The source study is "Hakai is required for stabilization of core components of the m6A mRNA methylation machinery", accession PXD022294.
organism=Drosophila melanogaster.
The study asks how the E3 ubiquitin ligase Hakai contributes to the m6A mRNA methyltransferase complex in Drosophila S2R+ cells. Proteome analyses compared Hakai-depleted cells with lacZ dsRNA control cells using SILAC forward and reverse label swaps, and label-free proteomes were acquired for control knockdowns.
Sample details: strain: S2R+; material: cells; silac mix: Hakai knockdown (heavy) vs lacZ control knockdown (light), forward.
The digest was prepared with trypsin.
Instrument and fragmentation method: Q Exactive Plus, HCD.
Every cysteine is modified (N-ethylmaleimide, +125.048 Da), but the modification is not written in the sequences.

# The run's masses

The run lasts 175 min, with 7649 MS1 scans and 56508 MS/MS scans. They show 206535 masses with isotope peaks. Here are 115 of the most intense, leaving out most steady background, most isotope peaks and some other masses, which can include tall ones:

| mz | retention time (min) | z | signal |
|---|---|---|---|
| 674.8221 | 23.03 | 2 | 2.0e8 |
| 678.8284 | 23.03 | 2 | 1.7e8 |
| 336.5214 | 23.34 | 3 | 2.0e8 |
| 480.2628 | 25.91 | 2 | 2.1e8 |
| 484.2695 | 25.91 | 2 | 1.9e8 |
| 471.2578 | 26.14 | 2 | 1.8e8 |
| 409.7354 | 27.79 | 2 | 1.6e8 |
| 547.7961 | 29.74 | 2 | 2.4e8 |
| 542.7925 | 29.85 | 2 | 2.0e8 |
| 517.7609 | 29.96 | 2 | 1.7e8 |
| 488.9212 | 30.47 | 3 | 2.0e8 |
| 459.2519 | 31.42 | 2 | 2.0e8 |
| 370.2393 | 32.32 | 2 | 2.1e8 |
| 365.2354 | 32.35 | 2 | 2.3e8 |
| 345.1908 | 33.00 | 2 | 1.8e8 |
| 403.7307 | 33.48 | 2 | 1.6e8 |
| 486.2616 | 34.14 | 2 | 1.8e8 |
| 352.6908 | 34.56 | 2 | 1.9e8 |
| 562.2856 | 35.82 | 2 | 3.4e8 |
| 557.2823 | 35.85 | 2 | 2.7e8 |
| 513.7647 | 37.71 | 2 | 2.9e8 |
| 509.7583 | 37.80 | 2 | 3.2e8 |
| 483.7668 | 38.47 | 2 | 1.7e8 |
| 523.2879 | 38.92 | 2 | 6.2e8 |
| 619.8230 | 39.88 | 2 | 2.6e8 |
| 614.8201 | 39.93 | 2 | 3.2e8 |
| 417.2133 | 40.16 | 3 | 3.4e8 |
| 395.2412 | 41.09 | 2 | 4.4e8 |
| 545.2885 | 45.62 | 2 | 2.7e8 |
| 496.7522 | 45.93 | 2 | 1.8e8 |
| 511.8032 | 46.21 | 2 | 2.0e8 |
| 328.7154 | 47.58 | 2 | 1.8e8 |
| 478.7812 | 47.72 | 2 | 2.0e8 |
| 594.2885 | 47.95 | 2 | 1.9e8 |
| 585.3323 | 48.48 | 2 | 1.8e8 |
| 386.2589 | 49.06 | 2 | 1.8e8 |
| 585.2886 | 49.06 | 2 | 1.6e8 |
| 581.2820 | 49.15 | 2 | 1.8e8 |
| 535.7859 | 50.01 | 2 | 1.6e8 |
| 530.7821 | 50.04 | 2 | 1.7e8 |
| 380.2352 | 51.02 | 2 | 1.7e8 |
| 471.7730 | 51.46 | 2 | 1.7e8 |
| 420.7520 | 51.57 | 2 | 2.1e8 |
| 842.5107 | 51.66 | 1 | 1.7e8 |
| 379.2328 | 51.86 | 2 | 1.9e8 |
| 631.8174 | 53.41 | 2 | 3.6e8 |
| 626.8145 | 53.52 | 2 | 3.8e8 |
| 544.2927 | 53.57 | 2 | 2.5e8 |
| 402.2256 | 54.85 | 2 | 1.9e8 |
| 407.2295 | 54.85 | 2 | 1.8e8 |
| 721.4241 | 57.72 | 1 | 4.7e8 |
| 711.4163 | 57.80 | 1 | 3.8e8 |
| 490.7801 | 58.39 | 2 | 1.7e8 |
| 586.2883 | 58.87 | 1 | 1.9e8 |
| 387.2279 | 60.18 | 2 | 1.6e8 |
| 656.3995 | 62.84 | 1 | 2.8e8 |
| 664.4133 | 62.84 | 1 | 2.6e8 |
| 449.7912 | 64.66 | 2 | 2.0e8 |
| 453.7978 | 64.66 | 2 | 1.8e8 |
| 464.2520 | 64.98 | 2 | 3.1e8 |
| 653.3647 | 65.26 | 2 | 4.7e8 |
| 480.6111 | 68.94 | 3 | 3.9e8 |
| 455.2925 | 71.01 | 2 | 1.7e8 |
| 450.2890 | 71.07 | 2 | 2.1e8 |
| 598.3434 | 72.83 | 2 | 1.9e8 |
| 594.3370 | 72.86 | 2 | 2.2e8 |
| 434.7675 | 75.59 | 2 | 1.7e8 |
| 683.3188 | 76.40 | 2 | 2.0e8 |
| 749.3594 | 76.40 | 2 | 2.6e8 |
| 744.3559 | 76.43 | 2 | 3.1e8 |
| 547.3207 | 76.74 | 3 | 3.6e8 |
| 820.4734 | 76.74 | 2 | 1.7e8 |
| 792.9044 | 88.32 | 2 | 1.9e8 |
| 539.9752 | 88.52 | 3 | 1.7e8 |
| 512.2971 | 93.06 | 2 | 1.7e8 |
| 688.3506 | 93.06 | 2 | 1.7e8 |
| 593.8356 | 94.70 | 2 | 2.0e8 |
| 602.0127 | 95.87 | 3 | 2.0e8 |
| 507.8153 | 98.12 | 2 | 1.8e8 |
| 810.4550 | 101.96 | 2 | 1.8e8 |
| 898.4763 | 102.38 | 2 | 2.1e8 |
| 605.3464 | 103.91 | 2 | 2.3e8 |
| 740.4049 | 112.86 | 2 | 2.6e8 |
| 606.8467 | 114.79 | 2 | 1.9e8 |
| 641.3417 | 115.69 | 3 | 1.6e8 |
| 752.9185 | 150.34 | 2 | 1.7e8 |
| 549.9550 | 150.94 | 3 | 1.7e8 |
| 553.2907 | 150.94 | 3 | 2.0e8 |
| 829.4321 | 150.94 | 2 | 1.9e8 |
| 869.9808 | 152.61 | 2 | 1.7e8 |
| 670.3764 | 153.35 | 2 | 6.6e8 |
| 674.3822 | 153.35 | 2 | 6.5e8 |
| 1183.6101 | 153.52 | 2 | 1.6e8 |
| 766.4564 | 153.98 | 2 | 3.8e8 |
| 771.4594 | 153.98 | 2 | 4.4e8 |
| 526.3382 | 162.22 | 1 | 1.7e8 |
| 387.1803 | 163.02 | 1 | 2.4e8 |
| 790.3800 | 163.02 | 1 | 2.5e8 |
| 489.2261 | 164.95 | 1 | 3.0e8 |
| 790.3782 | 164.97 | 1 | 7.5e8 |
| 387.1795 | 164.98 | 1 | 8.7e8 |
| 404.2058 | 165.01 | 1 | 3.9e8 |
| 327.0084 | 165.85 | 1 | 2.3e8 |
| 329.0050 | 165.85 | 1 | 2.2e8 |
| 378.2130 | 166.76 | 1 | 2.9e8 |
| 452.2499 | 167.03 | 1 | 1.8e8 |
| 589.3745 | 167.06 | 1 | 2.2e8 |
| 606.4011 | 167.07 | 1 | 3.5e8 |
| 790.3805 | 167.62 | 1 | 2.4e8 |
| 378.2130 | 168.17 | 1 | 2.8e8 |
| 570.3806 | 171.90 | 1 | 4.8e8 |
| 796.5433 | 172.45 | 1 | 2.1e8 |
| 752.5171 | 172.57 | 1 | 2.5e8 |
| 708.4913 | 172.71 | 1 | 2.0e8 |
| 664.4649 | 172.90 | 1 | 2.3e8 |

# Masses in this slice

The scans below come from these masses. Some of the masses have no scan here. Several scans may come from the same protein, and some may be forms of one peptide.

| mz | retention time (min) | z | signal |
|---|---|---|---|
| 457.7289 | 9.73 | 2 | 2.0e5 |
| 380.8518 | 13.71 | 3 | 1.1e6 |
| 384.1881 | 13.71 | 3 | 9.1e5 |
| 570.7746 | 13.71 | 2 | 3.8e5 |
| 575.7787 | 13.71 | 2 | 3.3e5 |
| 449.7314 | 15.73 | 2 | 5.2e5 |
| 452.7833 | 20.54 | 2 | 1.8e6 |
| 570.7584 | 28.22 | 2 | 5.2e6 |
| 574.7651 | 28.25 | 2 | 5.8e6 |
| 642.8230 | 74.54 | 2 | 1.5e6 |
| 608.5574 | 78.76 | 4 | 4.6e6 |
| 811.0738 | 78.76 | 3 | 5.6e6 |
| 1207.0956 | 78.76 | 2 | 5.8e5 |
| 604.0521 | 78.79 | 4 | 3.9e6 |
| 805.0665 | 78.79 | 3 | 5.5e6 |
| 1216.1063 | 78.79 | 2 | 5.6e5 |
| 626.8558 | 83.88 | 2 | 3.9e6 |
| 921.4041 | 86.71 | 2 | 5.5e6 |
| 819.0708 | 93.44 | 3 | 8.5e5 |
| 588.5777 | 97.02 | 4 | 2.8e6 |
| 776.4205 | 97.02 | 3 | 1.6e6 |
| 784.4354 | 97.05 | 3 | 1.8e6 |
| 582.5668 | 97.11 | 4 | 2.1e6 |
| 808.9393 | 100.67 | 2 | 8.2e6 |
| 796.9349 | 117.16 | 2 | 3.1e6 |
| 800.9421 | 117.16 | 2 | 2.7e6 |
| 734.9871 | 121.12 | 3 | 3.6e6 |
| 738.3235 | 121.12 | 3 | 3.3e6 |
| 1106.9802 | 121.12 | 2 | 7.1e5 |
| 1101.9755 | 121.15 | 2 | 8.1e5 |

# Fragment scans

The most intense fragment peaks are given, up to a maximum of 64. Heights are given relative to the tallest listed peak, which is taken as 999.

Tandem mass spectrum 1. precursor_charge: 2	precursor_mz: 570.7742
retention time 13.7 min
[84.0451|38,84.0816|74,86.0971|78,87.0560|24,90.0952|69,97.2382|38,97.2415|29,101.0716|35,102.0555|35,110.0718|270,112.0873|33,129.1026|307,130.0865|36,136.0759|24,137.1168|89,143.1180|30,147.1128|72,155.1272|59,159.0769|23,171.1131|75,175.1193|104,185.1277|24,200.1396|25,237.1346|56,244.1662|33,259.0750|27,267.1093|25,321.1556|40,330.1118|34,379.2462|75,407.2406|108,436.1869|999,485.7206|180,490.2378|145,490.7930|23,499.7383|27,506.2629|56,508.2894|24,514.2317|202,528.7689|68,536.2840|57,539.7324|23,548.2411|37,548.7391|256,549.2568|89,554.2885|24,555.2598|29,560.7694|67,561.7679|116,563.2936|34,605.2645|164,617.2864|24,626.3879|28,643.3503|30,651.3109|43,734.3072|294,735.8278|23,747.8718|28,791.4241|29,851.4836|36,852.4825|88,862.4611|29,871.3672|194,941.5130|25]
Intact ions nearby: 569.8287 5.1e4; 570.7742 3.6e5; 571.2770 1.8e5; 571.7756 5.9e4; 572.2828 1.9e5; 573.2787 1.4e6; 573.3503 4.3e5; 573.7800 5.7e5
Annotated peaks:
mz,ion
175.1193,y1 +R
490.2378,y4 +SNN
605.2645,y5 +D
734.3072,y6 +E
871.3672,y7 +H
436.1869,y7²⁺
485.7206,y8²⁺ +V
514.2317,y9²⁺ +G
171.1131,b2 +LG
407.2406,b4 +VH
536.2840,b5 +E
651.3109,b6 +D
143.1180,a2
379.2462,a4
508.2894,a5
561.7679,prec-H2O²⁺
237.1346,internal VH
267.1093,internal HE
84.0451,E-H2O immonium
86.0971,L/I immonium
87.0560,N immonium
102.0555,E immonium
110.0718,H immonium
112.0873,R-NH3 immonium
Suggested sequence: LGVHEDSNNR
Conf.: 99%

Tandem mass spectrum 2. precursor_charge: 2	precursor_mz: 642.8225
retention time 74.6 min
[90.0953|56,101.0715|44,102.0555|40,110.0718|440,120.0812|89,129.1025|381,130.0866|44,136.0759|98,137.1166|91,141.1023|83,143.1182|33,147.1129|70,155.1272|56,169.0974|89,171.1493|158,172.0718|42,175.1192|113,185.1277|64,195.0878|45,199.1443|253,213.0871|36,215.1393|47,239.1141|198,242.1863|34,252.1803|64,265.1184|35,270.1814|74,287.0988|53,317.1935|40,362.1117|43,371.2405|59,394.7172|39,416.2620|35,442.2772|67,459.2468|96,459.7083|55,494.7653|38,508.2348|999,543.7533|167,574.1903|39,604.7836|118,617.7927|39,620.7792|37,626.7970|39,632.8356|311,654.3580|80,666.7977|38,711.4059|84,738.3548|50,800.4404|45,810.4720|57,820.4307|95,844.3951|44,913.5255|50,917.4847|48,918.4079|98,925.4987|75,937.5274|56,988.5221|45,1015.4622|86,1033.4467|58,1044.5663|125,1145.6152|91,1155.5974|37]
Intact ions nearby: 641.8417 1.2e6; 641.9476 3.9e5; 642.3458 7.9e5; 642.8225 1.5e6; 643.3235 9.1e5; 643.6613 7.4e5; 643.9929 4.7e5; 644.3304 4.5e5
Annotated peaks: no ion series assigned
Suggested sequence: no reliable match

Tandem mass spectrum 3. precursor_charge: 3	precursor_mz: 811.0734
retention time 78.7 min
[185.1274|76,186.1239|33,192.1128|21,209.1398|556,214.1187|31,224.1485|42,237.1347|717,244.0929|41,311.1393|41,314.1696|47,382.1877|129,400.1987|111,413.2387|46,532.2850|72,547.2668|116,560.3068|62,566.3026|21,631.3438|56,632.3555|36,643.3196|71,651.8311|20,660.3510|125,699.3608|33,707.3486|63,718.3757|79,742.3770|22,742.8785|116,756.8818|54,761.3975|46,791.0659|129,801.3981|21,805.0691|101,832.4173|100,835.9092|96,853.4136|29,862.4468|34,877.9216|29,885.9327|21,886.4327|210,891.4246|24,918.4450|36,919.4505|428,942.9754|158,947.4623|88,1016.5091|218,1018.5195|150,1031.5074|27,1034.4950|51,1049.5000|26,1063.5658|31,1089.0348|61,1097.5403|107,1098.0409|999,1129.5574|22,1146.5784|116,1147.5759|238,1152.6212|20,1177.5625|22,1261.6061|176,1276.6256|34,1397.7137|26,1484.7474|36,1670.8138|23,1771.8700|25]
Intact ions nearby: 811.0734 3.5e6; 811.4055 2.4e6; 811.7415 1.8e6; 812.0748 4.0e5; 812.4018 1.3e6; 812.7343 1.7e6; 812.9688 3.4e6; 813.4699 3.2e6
Annotated peaks:
mz,ion
185.1274,y1 +R(+10.01)
314.1696,y2 +E
413.2387,y3 +V
560.3068,y4 +F
631.3438,y5 +A
718.3757,y6 +S
832.4173,y7 +N
919.4505,y8 +S
1018.5195,y9 +V
1146.5784,y10 +Q
1261.6061,y11 +D
1397.7137,y12 +K(+8.01)
699.3608,y12²⁺
1484.7474,y13 +S
742.8785,y13²⁺
1670.8138,y15 +GE
835.9092,y15²⁺
1771.8700,y16 +T
886.4327,y16²⁺
942.9754,y17²⁺ +I
1016.5091,y18²⁺ +F
1098.0409,y19²⁺ +Y
1147.5759,y20²⁺ +V
237.1347,b2 +HV
400.1987,b3 +Y
547.2668,b4 +F
660.3510,b5 +I
761.3975,b6 +T
947.4623,b8 +GE
1034.4950,b9 +S
643.3196,b11²⁺ +K(+8.01)D
707.3486,b12²⁺ +Q
756.8818,b13²⁺ +V
1129.5574,y10-NH3
877.9216,y16-NH3²⁺
1089.0348,y19-H2O²⁺
382.1877,b3-H2O
209.1398,a2
632.3555,a5
805.0691,prec-H2O³⁺
224.1485,internal SK(+8.01)
244.0929,internal DQ
311.1393,internal YF
Suggested sequence: HVYFITGESK(+8.01)DQVSNSAFVER(+10.01)
Conf.: 99%

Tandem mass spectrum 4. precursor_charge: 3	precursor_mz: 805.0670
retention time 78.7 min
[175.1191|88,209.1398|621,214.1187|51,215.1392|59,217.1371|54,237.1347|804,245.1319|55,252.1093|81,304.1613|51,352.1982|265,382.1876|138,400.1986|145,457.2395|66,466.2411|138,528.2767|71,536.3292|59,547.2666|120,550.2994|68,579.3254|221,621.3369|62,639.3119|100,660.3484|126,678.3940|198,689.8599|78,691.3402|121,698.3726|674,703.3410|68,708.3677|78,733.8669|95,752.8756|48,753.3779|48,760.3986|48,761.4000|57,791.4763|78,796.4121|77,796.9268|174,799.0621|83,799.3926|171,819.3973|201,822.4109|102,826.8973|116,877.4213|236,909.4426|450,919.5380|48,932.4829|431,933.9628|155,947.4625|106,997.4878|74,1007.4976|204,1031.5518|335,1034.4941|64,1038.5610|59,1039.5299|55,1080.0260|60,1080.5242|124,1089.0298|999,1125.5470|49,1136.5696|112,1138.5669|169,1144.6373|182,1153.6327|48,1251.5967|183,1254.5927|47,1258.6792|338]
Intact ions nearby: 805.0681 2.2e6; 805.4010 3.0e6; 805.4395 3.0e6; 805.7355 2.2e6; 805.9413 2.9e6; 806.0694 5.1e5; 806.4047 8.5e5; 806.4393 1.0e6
Relative to scan 3, this peptide measures about 18.02 Da lighter. The peaks in common include that scan's b2, b3, b4, b5, b6, b8 and b9. Shifted by that mass, divided by the ion's charge: that scan's y13²⁺ to 733.8669, y15²⁺ to 826.8973, y16²⁺ to 877.4213, y17²⁺ to 933.9628, y18²⁺ to 1007.4976.
Annotated peaks:
mz,ion
175.1191,y1 +R
304.1613,y2 +E
550.2994,y4 +FV
621.3369,y5 +A
708.3677,y6 +S
822.4109,y7 +N
909.4426,y8 +S
1136.5696,y10 +QV
1251.5967,y11 +D
733.8669,y13²⁺ +SK
826.8973,y15²⁺ +GE
877.4213,y16²⁺ +T
933.9628,y17²⁺ +I
1007.4976,y18²⁺ +F
1089.0298,y19²⁺ +Y
1138.5669,y20²⁺ +V
237.1347,b2 +HV
400.1986,b3 +Y
547.2666,b4 +F
660.3484,b5 +I
761.4000,b6 +T
947.4625,b8 +GE
1034.4941,b9 +S
639.3119,b11²⁺ +KD
703.3410,b12²⁺ +Q
752.8756,b13²⁺ +V
691.3402,y6-NH3
1080.0260,y19-H2O²⁺
1080.5242,y19-NH3²⁺
382.1876,b3-H2O
209.1398,a2
799.0621,prec-H2O³⁺
799.3926,prec-NH3³⁺
215.1392,internal IT
753.3779,b13²⁺ iso1
Suggested sequence: HVYFITGESKDQVSNSAFVER
Conf.: 99%

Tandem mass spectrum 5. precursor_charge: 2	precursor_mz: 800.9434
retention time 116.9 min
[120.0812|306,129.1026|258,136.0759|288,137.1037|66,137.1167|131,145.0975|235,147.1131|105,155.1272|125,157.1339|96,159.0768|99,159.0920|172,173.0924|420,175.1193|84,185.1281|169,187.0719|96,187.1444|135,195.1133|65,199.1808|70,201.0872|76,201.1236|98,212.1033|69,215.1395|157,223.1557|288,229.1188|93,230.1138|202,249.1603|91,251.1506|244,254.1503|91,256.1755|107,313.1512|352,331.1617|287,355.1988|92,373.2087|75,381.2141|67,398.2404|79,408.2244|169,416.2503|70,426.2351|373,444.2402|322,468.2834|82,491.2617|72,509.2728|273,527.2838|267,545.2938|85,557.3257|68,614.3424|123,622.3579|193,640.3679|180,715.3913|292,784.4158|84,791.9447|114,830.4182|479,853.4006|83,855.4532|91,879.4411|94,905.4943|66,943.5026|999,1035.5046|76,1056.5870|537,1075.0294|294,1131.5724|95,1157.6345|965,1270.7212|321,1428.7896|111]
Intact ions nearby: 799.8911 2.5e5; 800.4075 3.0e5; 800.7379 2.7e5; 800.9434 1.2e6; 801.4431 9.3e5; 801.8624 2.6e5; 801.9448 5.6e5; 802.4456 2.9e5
Annotated peaks:
mz,ion
155.1272,y1 +K(+8.01)
256.1755,y2 +T
557.3257,y5 +IGM
614.3424,y6 +G
715.3913,y7 +T
830.4182,y8 +D
943.5026,y9 +I
1056.5870,y10 +I
1270.7212,y12 +LT
1428.7896,y14 +GT
173.0924,b2 +TA
230.1138,b3 +G
331.1617,b4 +T
545.2938,b6 +LT
1157.6345,b12
137.1167,y1-H2O
212.1033,b3-H2O
313.1512,b4-H2O
426.2351,b5-H2O
527.2838,b6-H2O
640.3679,b7-H2O
145.0975,a2
159.0768,internal GT
187.1444,internal TL-CO
201.1236,internal ID-CO
215.1395,internal TL
229.1188,internal ID
373.2087,internal GTLT
Suggested sequence: TAGTLTIIDTGIGMTK(+8.01)
Conf.: 99%

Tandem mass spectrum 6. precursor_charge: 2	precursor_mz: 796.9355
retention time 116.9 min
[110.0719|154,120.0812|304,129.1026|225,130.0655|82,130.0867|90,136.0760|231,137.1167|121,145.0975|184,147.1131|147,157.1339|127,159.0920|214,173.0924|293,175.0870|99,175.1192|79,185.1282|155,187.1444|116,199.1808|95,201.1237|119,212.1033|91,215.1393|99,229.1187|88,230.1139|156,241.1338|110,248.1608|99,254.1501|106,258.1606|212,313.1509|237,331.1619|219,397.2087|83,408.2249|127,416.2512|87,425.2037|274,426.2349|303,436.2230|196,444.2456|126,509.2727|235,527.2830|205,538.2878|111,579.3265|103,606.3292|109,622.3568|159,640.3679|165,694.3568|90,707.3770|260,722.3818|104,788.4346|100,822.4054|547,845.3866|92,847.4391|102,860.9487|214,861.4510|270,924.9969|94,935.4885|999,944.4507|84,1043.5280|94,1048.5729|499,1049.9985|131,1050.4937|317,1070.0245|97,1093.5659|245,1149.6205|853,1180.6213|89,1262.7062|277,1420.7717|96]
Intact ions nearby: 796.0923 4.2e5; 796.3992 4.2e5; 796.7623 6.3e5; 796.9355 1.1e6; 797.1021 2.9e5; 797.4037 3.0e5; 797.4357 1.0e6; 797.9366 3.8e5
Against scan 5, this peptide measures about 8.02 Da lighter. Shared peaks include that scan's b2, b3 and b4. Moved by the same mass: that scan's y1 to 147.1131, y2 to 248.1608, y6 to 606.3292, y7 to 707.3770, y8 to 822.4054.
Annotated peaks:
mz,ion
147.1131,y1 +K
248.1608,y2 +T
436.2230,y4 +GM
606.3292,y6 +GI
707.3770,y7 +T
822.4054,y8 +D
935.4885,y9 +I
1048.5729,y10 +I
1149.6205,y11 +T
1262.7062,y12 +L
1420.7717,y14 +GT
173.0924,b2 +TA
230.1139,b3 +G
331.1619,b4 +T
444.2456,b5 +L
129.1026,y1-H2O
130.0867,y1-NH3
212.1033,b3-H2O
313.1509,b4-H2O
426.2349,b5-H2O
527.2830,b6-H2O
640.3679,b7-H2O
145.0975,a2
416.2512,a5
187.1444,internal TL-CO
201.1237,internal ID-CO
215.1393,internal TL
229.1187,internal ID
Suggested sequence: TAGTLTIIDTGIGMTK
Conf.: 99%

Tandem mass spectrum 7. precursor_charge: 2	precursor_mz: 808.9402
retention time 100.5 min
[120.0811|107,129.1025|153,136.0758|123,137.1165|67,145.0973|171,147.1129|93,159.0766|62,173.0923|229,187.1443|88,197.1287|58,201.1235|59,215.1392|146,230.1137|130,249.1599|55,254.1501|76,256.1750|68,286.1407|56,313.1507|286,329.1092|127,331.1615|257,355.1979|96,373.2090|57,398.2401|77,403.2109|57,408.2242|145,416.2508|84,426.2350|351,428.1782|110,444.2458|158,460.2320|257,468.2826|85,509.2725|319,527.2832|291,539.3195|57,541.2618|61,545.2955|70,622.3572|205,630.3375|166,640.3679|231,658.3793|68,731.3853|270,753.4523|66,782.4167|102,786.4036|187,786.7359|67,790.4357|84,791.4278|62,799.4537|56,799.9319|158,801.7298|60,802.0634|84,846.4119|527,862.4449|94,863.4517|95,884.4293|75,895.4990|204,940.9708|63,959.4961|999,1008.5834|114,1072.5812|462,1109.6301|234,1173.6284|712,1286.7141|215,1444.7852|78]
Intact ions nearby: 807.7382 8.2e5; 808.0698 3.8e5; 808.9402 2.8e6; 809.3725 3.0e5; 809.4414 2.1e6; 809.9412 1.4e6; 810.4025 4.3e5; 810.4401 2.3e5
Compared with scan 5, the neutral mass is about 15.99 Da heavier. Recurring here: scan 5's b2, b3, b4, b6 and y2. Shifted by that mass: that scan's y6 to 630.3375, y7 to 731.3853, y8 to 846.4119, y9 to 959.4961, y10 to 1072.5812.
Annotated peaks:
mz,ion
256.1750,y2 +TK(+8.01)
403.2109,y3 +M(+15.99)
460.2320,y4 +G
630.3375,y6 +GI
731.3853,y7 +T
846.4119,y8 +D
959.4961,y9 +I
1072.5812,y10 +I
1173.6284,y11 +T
1286.7141,y12 +L
1444.7852,y14 +GT
173.0923,b2 +TA
230.1137,b3 +G
331.1615,b4 +T
444.2458,b5 +L
545.2955,b6 +T
658.3793,b7 +I
137.1165,y1-H2O
782.4167,y8-CH4SO
895.4990,y9-CH4SO
1008.5834,y10-CH4SO
1109.6301,y11-CH4SO
313.1507,b4-H2O
426.2350,b5-H2O
527.2832,b6-H2O
640.3679,b7-H2O
753.4523,b8-H2O
145.0973,a2
416.2508,a5
799.9319,prec-H2O²⁺
159.0766,internal GT
187.1443,internal TL-CO
197.1287,internal TL-H2O
215.1392,internal TL
373.2090,internal GTLT
Suggested sequence: TAGTLTIIDTGIGM(+15.99)TK(+8.01)
Conf.: 99%

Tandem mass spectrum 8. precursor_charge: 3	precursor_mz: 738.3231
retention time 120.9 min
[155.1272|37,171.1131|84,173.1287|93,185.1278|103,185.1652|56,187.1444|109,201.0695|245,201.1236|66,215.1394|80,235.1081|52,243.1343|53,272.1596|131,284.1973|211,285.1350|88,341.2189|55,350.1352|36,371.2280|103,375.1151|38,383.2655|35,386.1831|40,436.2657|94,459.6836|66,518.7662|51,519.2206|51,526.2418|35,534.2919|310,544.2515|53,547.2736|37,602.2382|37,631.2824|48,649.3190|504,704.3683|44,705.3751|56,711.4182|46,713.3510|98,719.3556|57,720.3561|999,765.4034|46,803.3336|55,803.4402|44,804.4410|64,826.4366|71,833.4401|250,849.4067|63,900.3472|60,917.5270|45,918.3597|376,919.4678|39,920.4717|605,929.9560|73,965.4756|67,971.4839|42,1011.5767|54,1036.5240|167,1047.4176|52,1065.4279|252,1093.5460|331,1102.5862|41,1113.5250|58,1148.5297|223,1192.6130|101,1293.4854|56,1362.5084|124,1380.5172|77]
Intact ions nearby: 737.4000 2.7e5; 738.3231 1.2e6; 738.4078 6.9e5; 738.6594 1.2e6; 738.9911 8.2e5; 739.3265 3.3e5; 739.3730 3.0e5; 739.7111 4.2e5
Annotated peaks:
mz,ion
185.1278,y1 +R(+10.01)
272.1596,y2 +S
371.2280,y3 +V
534.2919,y4 +Y
649.3190,y5 +D
720.3561,y6 +A
833.4401,y7 +L
920.4717,y8 +S
1148.5297,y9 +C
285.1350,b2 +FH
386.1831,b3 +T
544.2515,b5 +SA
631.2824,b6 +S
803.3336,b8 +GD
918.3597,b9 +D
459.6836,b9²⁺
1065.4279,b10 +F
1293.4854,b11 +C
1380.5172,b12 +S
526.2418,b5-H2O
900.3472,b9-H2O
1047.4176,b10-H2O
1362.5084,b12-H2O
173.1287,internal SL-CO
201.1236,internal SL
350.1352,internal ADY
375.1151,internal SGDD
Suggested sequence: FHTSASGDDFCSLADYVSR(+10.01)
Conf.: 99%

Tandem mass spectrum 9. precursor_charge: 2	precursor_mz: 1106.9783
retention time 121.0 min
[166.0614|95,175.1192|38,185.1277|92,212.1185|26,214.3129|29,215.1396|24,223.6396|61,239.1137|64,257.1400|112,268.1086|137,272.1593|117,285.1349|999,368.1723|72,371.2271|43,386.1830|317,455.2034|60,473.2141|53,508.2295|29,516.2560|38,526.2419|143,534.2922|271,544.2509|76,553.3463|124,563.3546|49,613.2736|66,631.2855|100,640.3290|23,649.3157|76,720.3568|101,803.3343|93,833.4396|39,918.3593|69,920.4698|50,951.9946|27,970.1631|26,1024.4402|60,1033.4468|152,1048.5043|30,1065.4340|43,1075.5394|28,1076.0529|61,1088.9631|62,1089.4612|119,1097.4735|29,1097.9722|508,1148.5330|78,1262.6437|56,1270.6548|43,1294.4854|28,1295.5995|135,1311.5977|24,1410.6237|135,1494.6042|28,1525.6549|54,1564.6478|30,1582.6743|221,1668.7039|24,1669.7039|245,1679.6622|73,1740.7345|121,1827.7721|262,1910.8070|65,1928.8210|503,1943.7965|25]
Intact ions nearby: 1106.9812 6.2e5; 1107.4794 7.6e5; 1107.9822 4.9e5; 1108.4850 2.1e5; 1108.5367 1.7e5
The same neutral mass as scan 8, in a different charge state and at about the same time. The peaks in common include that scan's y2, y3, y4, y5, y6, y7, y8 and y9.
Annotated peaks:
mz,ion
185.1277,y1 +R(+10.01)
272.1593,y2 +S
371.2271,y3 +V
534.2922,y4 +Y
649.3157,y5 +D
720.3568,y6 +A
833.4396,y7 +L
920.4698,y8 +S
1148.5330,y9 +C
1295.5995,y10 +F
1410.6237,y11 +D
1525.6549,y12 +D
1582.6743,y13 +G
1669.7039,y14 +S
1740.7345,y15 +A
1827.7721,y16 +S
1928.8210,y17 +T
1033.4468,y18²⁺ +H
285.1349,b2 +FH
386.1830,b3 +T
473.2141,b4 +S
544.2509,b5 +A
631.2855,b6 +S
803.3343,b8 +GD
918.3593,b9 +D
1065.4340,b10 +F
1564.6478,b14
1679.6622,b15 +D
1910.8070,y17-H2O
1024.4402,y18-H2O²⁺
368.1723,b3-H2O
455.2034,b4-H2O
526.2419,b5-H2O
613.2736,b6-H2O
257.1400,a2
516.2560,a5
1097.9722,prec-H2O²⁺
239.1137,internal HT
Suggested sequence: FHTSASGDDFCSLADYVSR(+10.01)
Conf.: 99%

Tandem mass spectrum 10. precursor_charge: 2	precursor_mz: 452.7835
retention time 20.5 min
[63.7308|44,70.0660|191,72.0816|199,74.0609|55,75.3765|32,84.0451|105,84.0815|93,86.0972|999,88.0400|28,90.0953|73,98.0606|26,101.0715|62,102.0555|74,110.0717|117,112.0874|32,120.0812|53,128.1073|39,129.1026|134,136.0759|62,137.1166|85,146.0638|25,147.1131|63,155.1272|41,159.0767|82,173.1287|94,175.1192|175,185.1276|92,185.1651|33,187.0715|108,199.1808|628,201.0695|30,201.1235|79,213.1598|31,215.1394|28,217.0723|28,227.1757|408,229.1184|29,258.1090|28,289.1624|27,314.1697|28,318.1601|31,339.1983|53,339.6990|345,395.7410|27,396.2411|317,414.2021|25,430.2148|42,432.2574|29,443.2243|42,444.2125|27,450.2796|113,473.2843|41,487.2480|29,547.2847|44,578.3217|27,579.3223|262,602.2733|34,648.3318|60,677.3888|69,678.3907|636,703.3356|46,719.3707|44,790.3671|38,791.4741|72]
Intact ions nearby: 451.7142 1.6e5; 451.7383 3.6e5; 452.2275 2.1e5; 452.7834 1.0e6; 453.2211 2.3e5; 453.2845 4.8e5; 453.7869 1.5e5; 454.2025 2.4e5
Annotated peaks:
mz,ion
185.1276,y1 +R(+10.01)
314.1697,y2 +E
450.2796,y3 +K(+8.01)
579.3223,y4 +E
678.3907,y5 +V
339.6990,y5²⁺
791.4741,y6 +L
396.2411,y6²⁺
227.1757,b2 +LL
199.1808,a2
185.1651,internal LV-CO
201.1235,internal VE-CO
213.1598,internal LV
229.1184,internal VE
72.0816,V immonium
84.0451,E-H2O immonium
86.0972,L/I immonium
102.0555,E immonium
Suggested sequence: LLVEK(+8.01)ER(+10.01)
Conf.: 98%

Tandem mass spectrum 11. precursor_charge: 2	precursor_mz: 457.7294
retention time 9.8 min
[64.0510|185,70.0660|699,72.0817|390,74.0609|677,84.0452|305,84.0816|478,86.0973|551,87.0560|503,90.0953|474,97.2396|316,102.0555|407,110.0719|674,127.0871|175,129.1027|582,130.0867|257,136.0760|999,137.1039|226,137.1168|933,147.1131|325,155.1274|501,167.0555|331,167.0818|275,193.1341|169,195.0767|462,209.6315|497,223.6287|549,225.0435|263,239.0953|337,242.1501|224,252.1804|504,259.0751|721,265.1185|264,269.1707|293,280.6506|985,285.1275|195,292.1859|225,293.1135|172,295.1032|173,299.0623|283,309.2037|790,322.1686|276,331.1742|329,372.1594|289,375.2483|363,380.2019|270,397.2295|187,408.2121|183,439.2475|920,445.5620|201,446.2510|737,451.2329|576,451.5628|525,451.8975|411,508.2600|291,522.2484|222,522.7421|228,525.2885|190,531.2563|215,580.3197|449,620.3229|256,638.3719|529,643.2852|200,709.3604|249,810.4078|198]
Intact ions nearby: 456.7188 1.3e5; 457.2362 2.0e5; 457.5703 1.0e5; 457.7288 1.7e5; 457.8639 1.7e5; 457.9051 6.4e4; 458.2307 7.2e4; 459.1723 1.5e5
Annotated peaks:
mz,ion
155.1274,y1 +K(+8.01)
269.1707,y2 +N
397.2295,y3 +Q
525.2885,y4 +Q
638.3719,y5 +L
137.1168,y1-H2O
380.2019,y3-NH3
508.2600,y4-NH3
259.0751,b2-H2O
372.1594,b3-H2O
102.0555,a1
84.0452,E-H2O immonium
86.0973,L/I immonium
87.0560,N immonium
Suggested sequence: EM(+15.99)LQQNK(+8.01)
Conf.: 99%

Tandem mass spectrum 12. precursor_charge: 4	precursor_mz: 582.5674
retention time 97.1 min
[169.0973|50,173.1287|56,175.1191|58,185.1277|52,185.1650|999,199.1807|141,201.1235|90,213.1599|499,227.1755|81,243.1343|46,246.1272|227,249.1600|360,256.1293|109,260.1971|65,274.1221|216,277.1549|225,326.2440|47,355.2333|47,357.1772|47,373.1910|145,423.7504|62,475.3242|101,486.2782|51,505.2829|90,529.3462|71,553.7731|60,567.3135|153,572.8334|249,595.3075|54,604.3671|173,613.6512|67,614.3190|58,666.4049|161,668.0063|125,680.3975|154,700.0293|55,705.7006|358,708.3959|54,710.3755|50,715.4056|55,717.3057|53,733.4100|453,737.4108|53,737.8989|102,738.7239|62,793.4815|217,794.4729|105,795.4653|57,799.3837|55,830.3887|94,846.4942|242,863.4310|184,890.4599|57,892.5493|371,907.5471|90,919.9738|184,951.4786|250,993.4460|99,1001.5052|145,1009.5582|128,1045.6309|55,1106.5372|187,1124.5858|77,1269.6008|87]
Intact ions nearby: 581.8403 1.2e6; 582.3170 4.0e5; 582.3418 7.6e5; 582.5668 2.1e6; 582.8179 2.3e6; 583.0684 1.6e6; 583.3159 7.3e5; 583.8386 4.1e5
Annotated peaks:
mz,ion
260.1971,y2 +IK
475.3242,y4 +SK
604.3671,y5 +E
733.4100,y6 +E
846.4942,y7 +L
423.7504,y7²⁺
1009.5582,y8 +Y
505.2829,y8²⁺
1124.5858,y9 +D
799.3837,y13²⁺
863.4310,y14²⁺ +K
919.9738,y15²⁺ +I
613.6512,y15³⁺
1001.5052,y16²⁺ +Y
668.0063,y16³⁺
705.7006,y17³⁺ +L
738.7239,y18³⁺ +V
213.1599,b2 +IV
326.2440,b3 +L
715.4056,y6-H2O
185.1650,a2
243.1343,internal LE
249.1600,internal LY-CO
277.1549,internal LY
Suggested sequence: IVLYIKEDQTDYLEESKIK
Conf.: 99%

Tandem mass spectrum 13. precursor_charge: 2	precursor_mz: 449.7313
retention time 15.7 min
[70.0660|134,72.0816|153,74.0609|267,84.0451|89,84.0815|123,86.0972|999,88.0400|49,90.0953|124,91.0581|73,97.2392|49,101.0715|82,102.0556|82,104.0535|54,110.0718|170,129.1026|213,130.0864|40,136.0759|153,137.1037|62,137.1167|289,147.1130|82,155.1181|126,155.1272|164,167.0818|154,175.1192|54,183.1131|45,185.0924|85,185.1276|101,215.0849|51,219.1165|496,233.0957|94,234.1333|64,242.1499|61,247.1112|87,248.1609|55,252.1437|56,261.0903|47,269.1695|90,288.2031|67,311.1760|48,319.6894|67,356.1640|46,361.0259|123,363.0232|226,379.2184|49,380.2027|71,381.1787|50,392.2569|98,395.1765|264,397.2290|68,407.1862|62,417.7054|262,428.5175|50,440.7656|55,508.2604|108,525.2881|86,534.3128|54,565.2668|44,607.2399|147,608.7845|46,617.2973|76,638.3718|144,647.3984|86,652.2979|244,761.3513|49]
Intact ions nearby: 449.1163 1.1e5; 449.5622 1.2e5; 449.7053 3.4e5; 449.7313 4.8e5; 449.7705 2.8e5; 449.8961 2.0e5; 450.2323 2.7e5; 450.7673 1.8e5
Against scan 11, the neutral mass is about 16.00 Da lighter. The peaks in common include that scan's y1, y2, y3, y4 and y5.
Annotated peaks:
mz,ion
155.1272,y1 +K(+8.01)
269.1695,y2 +N
397.2290,y3 +Q
525.2881,y4 +Q
638.3718,y5 +L
319.6894,y5²⁺
261.0903,b2 +EM
137.1167,y1-H2O
252.1437,y2-NH3
379.2184,y3-H2O
380.2027,y3-NH3
508.2604,y4-NH3
311.1760,y5-NH3²⁺
356.1640,b3-H2O
102.0556,a1
233.0957,a2
84.0451,E-H2O immonium
86.0972,L/I immonium
101.0715,Q immonium
104.0535,M immonium
Suggested sequence: EMLQQNK(+8.01)
Conf.: 99%

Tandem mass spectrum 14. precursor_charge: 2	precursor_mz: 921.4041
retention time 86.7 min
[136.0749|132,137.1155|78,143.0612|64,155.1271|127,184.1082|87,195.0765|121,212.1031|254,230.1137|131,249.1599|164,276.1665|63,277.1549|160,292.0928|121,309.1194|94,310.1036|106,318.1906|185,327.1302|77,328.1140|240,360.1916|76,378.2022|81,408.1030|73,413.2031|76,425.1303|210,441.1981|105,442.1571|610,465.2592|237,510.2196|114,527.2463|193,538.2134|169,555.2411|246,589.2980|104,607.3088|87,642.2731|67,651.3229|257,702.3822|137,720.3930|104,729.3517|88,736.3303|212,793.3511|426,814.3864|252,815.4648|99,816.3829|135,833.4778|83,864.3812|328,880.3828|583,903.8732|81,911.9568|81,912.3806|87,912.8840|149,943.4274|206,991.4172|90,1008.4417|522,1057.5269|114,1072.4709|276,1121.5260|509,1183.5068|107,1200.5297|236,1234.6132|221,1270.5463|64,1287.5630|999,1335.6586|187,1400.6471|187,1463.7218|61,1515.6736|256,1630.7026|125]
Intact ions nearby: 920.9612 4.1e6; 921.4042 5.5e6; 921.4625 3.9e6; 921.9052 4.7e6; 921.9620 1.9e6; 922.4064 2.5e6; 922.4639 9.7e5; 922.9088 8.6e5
Annotated peaks:
mz,ion
155.1271,y1 +K(+8.01)
318.1906,y2 +Y
465.2592,y3 +F
651.3229,y5 +GE
814.3864,y6 +Y
943.4274,y7 +E
1072.4709,y8 +E
1200.5297,y9 +Q
1287.5630,y10 +S
1400.6471,y11 +I
1515.6736,y12 +D
1630.7026,y13 +D
864.3812,y14²⁺ +P
212.1031,b2 +NP
327.1302,b3 +D
442.1571,b4 +D
555.2411,b5 +I
642.2731,b6 +S
137.1155,y1-H2O
1183.5068,y9-NH3
1270.5463,y10-NH3
195.0765,b2-NH3
309.1194,b3-H2O
310.1036,b3-NH3
425.1303,b4-NH3
538.2134,b5-NH3
184.1082,a2
527.2463,a5
912.8840,prec-NH3²⁺
328.1140,internal PDD
441.1981,internal PDDI
136.0749,Y immonium
Suggested sequence: NPDDISQEEYGEFYK(+8.01)
Conf.: 99%

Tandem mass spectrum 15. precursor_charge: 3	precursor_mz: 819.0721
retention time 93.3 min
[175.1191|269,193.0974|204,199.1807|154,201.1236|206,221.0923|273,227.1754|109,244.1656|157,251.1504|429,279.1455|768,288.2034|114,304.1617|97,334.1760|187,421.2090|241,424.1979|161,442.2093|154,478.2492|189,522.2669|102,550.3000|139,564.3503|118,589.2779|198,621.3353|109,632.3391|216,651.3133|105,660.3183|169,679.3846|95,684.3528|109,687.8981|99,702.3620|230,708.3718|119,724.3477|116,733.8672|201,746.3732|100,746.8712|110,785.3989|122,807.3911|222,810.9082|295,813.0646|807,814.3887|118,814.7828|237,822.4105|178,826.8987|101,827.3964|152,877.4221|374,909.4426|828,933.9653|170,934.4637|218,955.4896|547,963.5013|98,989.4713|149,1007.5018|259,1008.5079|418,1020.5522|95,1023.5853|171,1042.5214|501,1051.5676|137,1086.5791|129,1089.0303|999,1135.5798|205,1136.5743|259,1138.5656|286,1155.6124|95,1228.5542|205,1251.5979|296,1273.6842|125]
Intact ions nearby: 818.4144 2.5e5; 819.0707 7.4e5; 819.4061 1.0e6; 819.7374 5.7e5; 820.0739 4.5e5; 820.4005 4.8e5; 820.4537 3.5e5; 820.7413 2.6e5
Against scan 4, this peptide measures about 42.02 Da heavier. Shared peaks include that scan's y11, y13²⁺, y15²⁺, y16²⁺, y17²⁺, y18²⁺, y19²⁺ and y20²⁺. Moved by the same mass: that scan's b2 to 279.1455, b3 to 442.2093, b4 to 589.2779, b5 to 702.3620, b8 to 989.4713.
Annotated peaks:
mz,ion
175.1191,y1 +R
304.1617,y2 +E
550.3000,y4 +FV
621.3353,y5 +A
708.3718,y6 +S
822.4105,y7 +N
909.4426,y8 +S
1008.5079,y9 +V
1136.5743,y10 +Q
1251.5979,y11 +D
733.8672,y13²⁺ +SK
826.8987,y15²⁺ +GE
877.4221,y16²⁺ +T
933.9653,y17²⁺ +I
1007.5018,y18²⁺ +F
1089.0303,y19²⁺ +Y
1138.5656,y20²⁺ +V
279.1455,b2 +(+42.01)-HV
442.2093,b3 +Y
589.2779,b4 +F
702.3620,b5 +I
989.4713,b8 +TGE
660.3183,b11²⁺ +SKD
724.3477,b12²⁺ +Q
424.1979,b3-H2O
684.3528,b5-H2O
785.3989,b6-H2O
651.3133,b11-H2O²⁺
251.1504,a2
813.0646,prec-H2O³⁺
827.3964,y15²⁺ iso1
934.4637,y17²⁺ iso1
Suggested sequence: (+42.01)-HVYFITGESKDQVSNSAFVER
Conf.: 80%

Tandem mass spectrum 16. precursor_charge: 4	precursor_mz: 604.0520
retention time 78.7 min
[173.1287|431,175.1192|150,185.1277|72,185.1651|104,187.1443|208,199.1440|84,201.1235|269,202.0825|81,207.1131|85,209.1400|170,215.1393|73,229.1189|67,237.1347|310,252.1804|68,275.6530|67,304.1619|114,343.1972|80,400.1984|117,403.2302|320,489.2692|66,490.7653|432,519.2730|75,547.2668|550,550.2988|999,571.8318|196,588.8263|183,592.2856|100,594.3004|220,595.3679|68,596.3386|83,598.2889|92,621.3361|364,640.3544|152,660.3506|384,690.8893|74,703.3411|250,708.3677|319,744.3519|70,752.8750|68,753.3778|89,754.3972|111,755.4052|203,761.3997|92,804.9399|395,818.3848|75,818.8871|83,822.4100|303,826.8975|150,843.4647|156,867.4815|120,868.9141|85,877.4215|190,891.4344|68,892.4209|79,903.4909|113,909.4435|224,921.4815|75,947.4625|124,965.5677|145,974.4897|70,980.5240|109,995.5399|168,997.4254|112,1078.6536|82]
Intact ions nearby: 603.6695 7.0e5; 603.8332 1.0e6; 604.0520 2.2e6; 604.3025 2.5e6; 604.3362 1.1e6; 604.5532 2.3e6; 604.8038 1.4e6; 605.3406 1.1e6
The same neutral mass as scan 4, in a different charge state and at about the same time. The peaks in common include that scan's y2, y4, y5, y6, y7, y8, y15²⁺ and y16²⁺.
Annotated peaks:
mz,ion
175.1192,y1 +R
304.1619,y2 +E
403.2302,y3 +V
550.2988,y4 +F
275.6530,y4²⁺
621.3361,y5 +A
708.3677,y6 +S
822.4100,y7 +N
909.4435,y8 +S
826.8975,y15²⁺
877.4215,y16²⁺ +T
237.1347,b2 +HV
400.1984,b3 +Y
547.2668,b4 +F
660.3506,b5 +I
761.3997,b6 +T
947.4625,b8 +GE
703.3411,b12²⁺
752.8750,b13²⁺ +V
598.2889,b16³⁺ +SNS
891.4344,y8-H2O
892.4209,y8-NH3
818.3848,y15-NH3²⁺
868.9141,y16-NH3²⁺
209.1400,a2
519.2730,a4
187.1443,internal IT-CO
201.1235,internal VE-CO
202.0825,internal SN
215.1393,internal IT
229.1189,internal VE
753.3778,b13²⁺ iso1
818.8871,y15-NH3²⁺ iso1
Suggested sequence: HVYFITGESKDQVSNSAFVER
Conf.: 99%

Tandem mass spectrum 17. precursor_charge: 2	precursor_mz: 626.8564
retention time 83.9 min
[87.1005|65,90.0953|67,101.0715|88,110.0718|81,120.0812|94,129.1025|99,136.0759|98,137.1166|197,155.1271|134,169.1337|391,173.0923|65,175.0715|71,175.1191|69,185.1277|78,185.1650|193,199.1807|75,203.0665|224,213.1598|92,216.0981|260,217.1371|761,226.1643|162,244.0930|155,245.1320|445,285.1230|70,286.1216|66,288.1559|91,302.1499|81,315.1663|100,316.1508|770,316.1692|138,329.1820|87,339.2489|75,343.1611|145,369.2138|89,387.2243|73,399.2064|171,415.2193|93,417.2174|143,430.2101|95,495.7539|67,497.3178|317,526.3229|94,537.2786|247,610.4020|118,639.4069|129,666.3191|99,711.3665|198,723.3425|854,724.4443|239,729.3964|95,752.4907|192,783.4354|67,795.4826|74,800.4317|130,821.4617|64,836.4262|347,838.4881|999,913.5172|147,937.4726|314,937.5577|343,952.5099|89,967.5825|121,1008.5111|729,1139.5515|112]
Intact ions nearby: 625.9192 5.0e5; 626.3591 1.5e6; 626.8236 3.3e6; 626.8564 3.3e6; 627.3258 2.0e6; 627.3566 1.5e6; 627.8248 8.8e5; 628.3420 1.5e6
Annotated peaks:
mz,ion
155.1271,y1 +K(+8.01)
226.1643,y2 +A
339.2489,y3 +I
497.3178,y5 +GT
610.4020,y6 +L
724.4443,y7 +N
838.4881,y8 +N
937.5577,y9 +V
203.0665,b2 +SD
316.1508,b3 +L
415.2193,b4 +V
137.1166,y1-H2O
821.4617,y8-NH3
175.0715,a2
288.1559,a3
387.2243,a4
Suggested sequence: SDLVNNLGTIAK(+8.01)
Conf.: 99%

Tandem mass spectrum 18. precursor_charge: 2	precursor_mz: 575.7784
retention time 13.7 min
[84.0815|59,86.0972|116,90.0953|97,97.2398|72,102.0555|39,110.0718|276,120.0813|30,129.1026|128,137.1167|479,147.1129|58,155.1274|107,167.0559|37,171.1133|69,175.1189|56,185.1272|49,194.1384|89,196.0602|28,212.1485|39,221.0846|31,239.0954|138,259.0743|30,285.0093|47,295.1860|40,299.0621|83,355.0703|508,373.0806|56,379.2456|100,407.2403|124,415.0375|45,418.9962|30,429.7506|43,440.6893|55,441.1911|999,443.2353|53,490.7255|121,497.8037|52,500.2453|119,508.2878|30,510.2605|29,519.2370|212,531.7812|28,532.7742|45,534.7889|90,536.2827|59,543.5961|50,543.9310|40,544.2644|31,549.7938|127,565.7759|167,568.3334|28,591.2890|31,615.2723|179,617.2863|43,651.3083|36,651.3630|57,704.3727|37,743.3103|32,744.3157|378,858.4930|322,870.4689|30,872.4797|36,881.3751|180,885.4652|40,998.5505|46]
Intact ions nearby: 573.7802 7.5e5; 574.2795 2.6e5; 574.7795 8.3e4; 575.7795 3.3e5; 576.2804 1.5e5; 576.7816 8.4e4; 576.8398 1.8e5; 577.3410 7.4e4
Compared with scan 1, this peptide measures about 10.01 Da heavier. The peaks in common include that scan's b2, b4, b5 and b6. Moved by the same mass: that scan's y1 to 185.1272, y4 to 500.2453, y5 to 615.2723, y6 to 744.3157, y7 to 881.3751.
Annotated peaks:
mz,ion
185.1272,y1 +R(+10.01)
500.2453,y4 +SNN
615.2723,y5 +D
744.3157,y6 +E
881.3751,y7 +H
441.1911,y7²⁺
490.7255,y8²⁺ +V
519.2370,y9²⁺ +G
171.1133,b2 +LG
407.2403,b4 +VH
536.2827,b5 +E
651.3083,b6 +D
379.2456,a4
508.2878,a5
86.0972,L/I immonium
102.0555,E immonium
110.0718,H immonium
Suggested sequence: LGVHEDSNNR(+10.01)
Conf.: 99%

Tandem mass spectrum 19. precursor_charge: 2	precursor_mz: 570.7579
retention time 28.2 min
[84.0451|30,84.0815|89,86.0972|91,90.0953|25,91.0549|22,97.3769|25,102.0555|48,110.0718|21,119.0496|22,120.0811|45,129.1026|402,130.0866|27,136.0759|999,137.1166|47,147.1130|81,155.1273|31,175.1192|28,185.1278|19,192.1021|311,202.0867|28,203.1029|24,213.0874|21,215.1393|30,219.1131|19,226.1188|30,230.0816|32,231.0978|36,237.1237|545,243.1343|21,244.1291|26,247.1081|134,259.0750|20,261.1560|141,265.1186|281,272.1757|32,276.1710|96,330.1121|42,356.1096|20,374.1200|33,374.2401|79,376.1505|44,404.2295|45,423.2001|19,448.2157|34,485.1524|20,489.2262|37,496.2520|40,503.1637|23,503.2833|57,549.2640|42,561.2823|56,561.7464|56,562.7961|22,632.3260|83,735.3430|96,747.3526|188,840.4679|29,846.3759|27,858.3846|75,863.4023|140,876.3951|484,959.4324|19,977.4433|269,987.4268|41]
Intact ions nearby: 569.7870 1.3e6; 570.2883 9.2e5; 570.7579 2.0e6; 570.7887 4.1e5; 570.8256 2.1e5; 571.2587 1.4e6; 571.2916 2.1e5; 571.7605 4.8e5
Annotated peaks:
mz,ion
147.1130,y1 +K
261.1560,y2 +N
374.2401,y3 +L
503.2833,y4 +E
632.3260,y5 +E
747.3526,y6 +D
876.3951,y7 +E
977.4433,y8 +T
489.2262,y8²⁺
265.1186,b2 +YT
129.1026,y1-H2O
130.0866,y1-NH3
244.1291,y2-NH3
858.3846,y7-H2O
959.4324,y8-H2O
247.1081,b2-H2O
376.1505,b3-H2O
237.1237,a2
561.7464,prec-H2O²⁺
203.1029,internal TE-CO
213.0874,internal TE-H2O
215.1393,internal EL-CO
231.0978,internal TE
243.1343,internal EL
356.1096,internal EDE-H2O
374.1200,internal EDE
503.1637,internal EDEE
84.0451,E-H2O immonium
84.0815,K-NH3 immonium
86.0972,L/I immonium
102.0555,E immonium
136.0759,Y immonium
Suggested sequence: YTEDEELNK
Conf.: 99%

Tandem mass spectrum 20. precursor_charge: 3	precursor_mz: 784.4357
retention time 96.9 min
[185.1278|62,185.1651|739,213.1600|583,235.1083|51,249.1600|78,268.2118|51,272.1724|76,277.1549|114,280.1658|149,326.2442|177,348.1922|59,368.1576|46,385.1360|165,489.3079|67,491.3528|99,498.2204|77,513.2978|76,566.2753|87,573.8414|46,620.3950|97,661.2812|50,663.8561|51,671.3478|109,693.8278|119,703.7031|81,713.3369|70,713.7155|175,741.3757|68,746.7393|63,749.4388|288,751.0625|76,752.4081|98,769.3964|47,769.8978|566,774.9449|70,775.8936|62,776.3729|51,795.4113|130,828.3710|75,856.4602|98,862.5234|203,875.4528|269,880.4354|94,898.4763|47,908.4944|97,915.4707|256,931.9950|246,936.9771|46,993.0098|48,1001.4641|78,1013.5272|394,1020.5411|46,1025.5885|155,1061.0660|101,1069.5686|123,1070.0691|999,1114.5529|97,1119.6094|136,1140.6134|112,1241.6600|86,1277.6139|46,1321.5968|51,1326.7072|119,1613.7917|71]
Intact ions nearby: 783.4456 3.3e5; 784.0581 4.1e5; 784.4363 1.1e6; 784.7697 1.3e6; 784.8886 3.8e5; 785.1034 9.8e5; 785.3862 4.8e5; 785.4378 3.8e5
Compared with scan 12, the neutral mass is about 24.04 Da heavier. Shared peaks include that scan's b2 and b3. Shifted by that mass, divided by the ion's charge: that scan's y14²⁺ to 875.4528, y15²⁺ to 931.9950, y16²⁺ to 1013.5272, y17³⁺ to 713.7155, y18³⁺ to 746.7393.
Annotated peaks:
mz,ion
268.2118,y2 +IK(+8.01)
491.3528,y4 +SK(+8.01)
620.3950,y5 +E
749.4388,y6 +E
862.5234,y7 +L
1025.5885,y8 +Y
513.2978,y8²⁺
1140.6134,y9 +D
1241.6600,y10 +T
1613.7917,y13 +EDQ
875.4528,y14²⁺ +K(+8.01)
931.9950,y15²⁺ +I
1013.5272,y16²⁺ +Y
1070.0691,y17²⁺ +L
713.7155,y17³⁺
1119.6094,y18²⁺ +V
746.7393,y18³⁺
213.1600,b2 +IV
326.2442,b3 +L
489.3079,b4 +Y
1326.7072,b11
663.8561,b11²⁺
1061.0660,y17-H2O²⁺
185.1651,a2
249.1600,internal LY-CO
277.1549,internal LY
Suggested sequence: IVLYIK(+8.01)EDQTDYLEESK(+8.01)IK(+8.01)
Conf.: 99%

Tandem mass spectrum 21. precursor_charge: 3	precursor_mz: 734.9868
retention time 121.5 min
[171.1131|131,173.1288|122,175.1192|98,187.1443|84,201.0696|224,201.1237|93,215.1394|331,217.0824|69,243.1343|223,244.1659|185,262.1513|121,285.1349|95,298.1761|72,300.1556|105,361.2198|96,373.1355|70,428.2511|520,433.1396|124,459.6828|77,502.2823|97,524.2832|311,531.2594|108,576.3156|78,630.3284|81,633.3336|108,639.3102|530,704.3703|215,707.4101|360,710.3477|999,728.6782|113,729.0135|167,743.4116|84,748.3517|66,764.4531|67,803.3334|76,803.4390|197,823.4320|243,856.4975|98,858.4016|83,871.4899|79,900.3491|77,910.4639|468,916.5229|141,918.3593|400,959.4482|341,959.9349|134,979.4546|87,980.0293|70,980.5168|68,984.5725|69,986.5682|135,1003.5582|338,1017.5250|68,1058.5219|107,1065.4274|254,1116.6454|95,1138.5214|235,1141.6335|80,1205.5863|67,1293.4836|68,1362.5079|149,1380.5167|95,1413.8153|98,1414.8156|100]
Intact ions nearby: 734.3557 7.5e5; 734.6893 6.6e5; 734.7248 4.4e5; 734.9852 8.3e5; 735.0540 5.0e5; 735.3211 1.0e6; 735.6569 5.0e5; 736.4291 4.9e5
Relative to scan 9, this peptide measures about 10.00 Da lighter. Recurring here: that scan's b2, b8, b9 and b10. Shifted by that mass: that scan's y1 to 175.1192, y2 to 262.1513, y3 to 361.2198, y4 to 524.2832, y5 to 639.3102.
Annotated peaks:
mz,ion
175.1192,y1 +R
262.1513,y2 +S
361.2198,y3 +V
524.2832,y4 +Y
639.3102,y5 +D
710.3477,y6 +A
823.4320,y7 +L
910.4639,y8 +S
1138.5214,y9 +C
285.1349,b2 +FH
803.3334,b8
918.3593,b9 +D
459.6828,b9²⁺
1065.4274,b10 +F
1293.4836,b11 +C
1380.5167,b12 +S
900.3491,b9-H2O
1362.5079,b12-H2O
173.1288,internal SL-CO
201.1237,internal SL
300.1556,internal LAD
Suggested sequence: FHTSASGDDFCSLADYVSR
Conf.: 99%

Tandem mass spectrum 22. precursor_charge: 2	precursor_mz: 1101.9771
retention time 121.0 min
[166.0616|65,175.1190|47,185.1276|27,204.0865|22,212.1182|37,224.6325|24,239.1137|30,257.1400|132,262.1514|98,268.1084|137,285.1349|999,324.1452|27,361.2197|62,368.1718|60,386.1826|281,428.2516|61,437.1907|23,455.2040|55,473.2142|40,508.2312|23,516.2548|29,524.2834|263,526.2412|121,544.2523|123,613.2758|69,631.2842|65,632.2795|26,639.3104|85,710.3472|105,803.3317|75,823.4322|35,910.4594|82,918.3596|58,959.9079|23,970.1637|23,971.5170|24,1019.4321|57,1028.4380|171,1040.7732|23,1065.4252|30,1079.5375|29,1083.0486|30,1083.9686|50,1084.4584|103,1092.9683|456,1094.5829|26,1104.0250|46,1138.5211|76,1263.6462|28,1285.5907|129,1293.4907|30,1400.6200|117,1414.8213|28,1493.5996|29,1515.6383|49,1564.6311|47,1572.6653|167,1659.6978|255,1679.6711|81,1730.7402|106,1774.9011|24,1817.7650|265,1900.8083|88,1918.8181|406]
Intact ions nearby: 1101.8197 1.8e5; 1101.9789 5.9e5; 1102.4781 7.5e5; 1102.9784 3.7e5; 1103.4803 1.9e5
The same neutral mass as scan 21, at another charge and at about the same time. The peaks in common include scan 21's y2, y3, y4, y5, y6, y7, y8 and y9.
Annotated peaks:
mz,ion
175.1190,y1 +R
262.1514,y2 +S
361.2197,y3 +V
524.2834,y4 +Y
639.3104,y5 +D
710.3472,y6 +A
823.4322,y7 +L
910.4594,y8 +S
1138.5211,y9 +C
1285.5907,y10 +F
1400.6200,y11 +D
1515.6383,y12 +D
1572.6653,y13 +G
1659.6978,y14 +S
1730.7402,y15 +A
1817.7650,y16 +S
1918.8181,y17 +T
959.9079,y17²⁺
1028.4380,y18²⁺ +H
285.1349,b2 +FH
386.1826,b3 +T
473.2142,b4 +S
544.2523,b5 +A
631.2842,b6 +S
803.3317,b8 +GD
918.3596,b9 +D
1065.4252,b10 +F
1293.4907,b11 +C
1493.5996,b13 +SL
1564.6311,b14 +A
1679.6711,b15 +D
1900.8083,y17-H2O
1019.4321,y18-H2O²⁺
368.1718,b3-H2O
455.2040,b4-H2O
526.2412,b5-H2O
613.2758,b6-H2O
257.1400,a2
516.2548,a5
1092.9683,prec-H2O²⁺
185.1276,internal LA
239.1137,internal HT
Suggested sequence: FHTSASGDDFCSLADYVSR
Conf.: 99%

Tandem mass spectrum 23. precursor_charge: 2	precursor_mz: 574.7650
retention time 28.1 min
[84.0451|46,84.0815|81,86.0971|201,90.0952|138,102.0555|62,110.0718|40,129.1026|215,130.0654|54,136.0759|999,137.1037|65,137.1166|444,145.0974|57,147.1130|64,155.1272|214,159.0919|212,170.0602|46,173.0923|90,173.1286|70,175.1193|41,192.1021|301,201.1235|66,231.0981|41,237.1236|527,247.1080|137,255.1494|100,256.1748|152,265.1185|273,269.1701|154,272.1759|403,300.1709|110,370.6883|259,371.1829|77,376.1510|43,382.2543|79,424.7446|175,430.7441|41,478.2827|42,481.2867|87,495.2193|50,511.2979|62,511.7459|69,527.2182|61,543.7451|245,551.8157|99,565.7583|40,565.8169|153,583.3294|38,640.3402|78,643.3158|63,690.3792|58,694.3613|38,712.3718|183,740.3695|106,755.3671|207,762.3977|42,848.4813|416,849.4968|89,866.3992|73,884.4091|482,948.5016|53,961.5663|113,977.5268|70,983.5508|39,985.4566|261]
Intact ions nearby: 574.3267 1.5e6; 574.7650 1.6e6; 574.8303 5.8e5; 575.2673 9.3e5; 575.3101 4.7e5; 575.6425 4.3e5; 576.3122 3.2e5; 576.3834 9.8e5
Against scan 19, this peptide measures about 8.01 Da heavier. The peaks in common include that scan's b2. Moved by the same mass: that scan's y1 to 155.1272, y2 to 269.1701, y3 to 382.2543, y4 to 511.2979, y5 to 640.3402.
Annotated peaks:
mz,ion
155.1272,y1 +K(+8.01)
269.1701,y2 +N
382.2543,y3 +L
511.2979,y4 +E
640.3402,y5 +E
755.3671,y6 +D
884.4091,y7 +E
985.4566,y8 +T
265.1185,b2 +YT
137.1166,y1-H2O
866.3992,y7-H2O
247.1080,b2-H2O
376.1510,b3-H2O
237.1236,a2
565.7583,prec-H2O²⁺
231.0981,internal TE
84.0451,E-H2O immonium
86.0971,L/I immonium
102.0555,E immonium
136.0759,Y immonium
Suggested sequence: YTEDEELNK(+8.01)
Conf.: 99%

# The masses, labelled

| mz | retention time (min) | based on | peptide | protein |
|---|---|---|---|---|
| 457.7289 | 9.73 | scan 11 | EM(+15.99)LQQNK(+8.01) | Hsp83 |
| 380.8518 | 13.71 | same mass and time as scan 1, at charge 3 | LGVHEDSNNR | Hsp83 |
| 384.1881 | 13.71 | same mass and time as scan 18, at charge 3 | LGVHEDSNNR(+10.01) | Hsp83 |
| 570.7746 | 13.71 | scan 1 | LGVHEDSNNR | Hsp83 |
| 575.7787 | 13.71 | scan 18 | LGVHEDSNNR(+10.01) | Hsp83 |
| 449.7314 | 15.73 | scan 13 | EMLQQNK(+8.01) | Hsp83 |
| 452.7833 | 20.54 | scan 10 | LLVEK(+8.01)ER(+10.01) | Hsp83 (or a close relative) |
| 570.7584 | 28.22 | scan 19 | YTEDEELNK | Hsp83 |
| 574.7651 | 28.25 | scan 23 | YTEDEELNK(+8.01) | Hsp83 |
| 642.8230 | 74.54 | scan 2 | no label | - |
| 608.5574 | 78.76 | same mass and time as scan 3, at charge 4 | HVYFITGESK(+8.01)DQVSNSAFVER(+10.01) | Hsp83 |
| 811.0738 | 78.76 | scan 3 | HVYFITGESK(+8.01)DQVSNSAFVER(+10.01) | Hsp83 |
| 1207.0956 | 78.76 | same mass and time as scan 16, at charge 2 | HVYFITGESKDQVSNSAFVER | Hsp83 |
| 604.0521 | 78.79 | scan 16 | HVYFITGESKDQVSNSAFVER | Hsp83 |
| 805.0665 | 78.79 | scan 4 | HVYFITGESKDQVSNSAFVER | Hsp83 |
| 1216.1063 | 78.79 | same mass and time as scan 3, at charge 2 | HVYFITGESK(+8.01)DQVSNSAFVER(+10.01) | Hsp83 |
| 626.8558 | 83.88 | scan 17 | SDLVNNLGTIAK(+8.01) | Hsp83 |
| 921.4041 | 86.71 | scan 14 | NPDDISQEEYGEFYK(+8.01) | Hsp83 |
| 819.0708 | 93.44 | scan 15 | (+42.01)-HVYFITGESKDQVSNSAFVER (uncertain) | Hsp83, if the peptide is right |
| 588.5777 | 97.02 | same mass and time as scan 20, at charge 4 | IVLYIK(+8.01)EDQTDYLEESK(+8.01)IK(+8.01) | Hsp83 |
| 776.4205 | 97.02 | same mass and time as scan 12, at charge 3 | IVLYIKEDQTDYLEESKIK | Hsp83 |
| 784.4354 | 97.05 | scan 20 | IVLYIK(+8.01)EDQTDYLEESK(+8.01)IK(+8.01) | Hsp83 |
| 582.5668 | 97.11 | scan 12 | IVLYIKEDQTDYLEESKIK | Hsp83 |
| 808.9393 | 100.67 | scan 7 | TAGTLTIIDTGIGM(+15.99)TK(+8.01) | Hsp83 |
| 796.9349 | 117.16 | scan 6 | TAGTLTIIDTGIGMTK | Hsp83 |
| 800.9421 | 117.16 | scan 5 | TAGTLTIIDTGIGMTK(+8.01) | Hsp83 |
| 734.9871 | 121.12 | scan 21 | FHTSASGDDFCSLADYVSR | Hsp83 |
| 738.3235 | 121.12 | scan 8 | FHTSASGDDFCSLADYVSR(+10.01) | Hsp83 |
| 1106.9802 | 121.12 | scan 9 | FHTSASGDDFCSLADYVSR(+10.01) | Hsp83 |
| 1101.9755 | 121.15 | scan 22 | FHTSASGDDFCSLADYVSR | Hsp83 |

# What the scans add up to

- Scans 1, 3, 4, 5, 6, 7, 8, 9, 10, 11, 12, 13, 14, 16, 17, 18, 19, 20, 21, 22 and 23: 10 peptides of Heat shock protein 83 (Hsp83, P02828). These scans cover residues 73-100, 174-192, 208-214, 269-277, 285-299, 386-392, 432-441, 450-468 and 475-495 of its 717 residues. 1 of the peptides could also come from a close relative. Scan 15 may belong here too.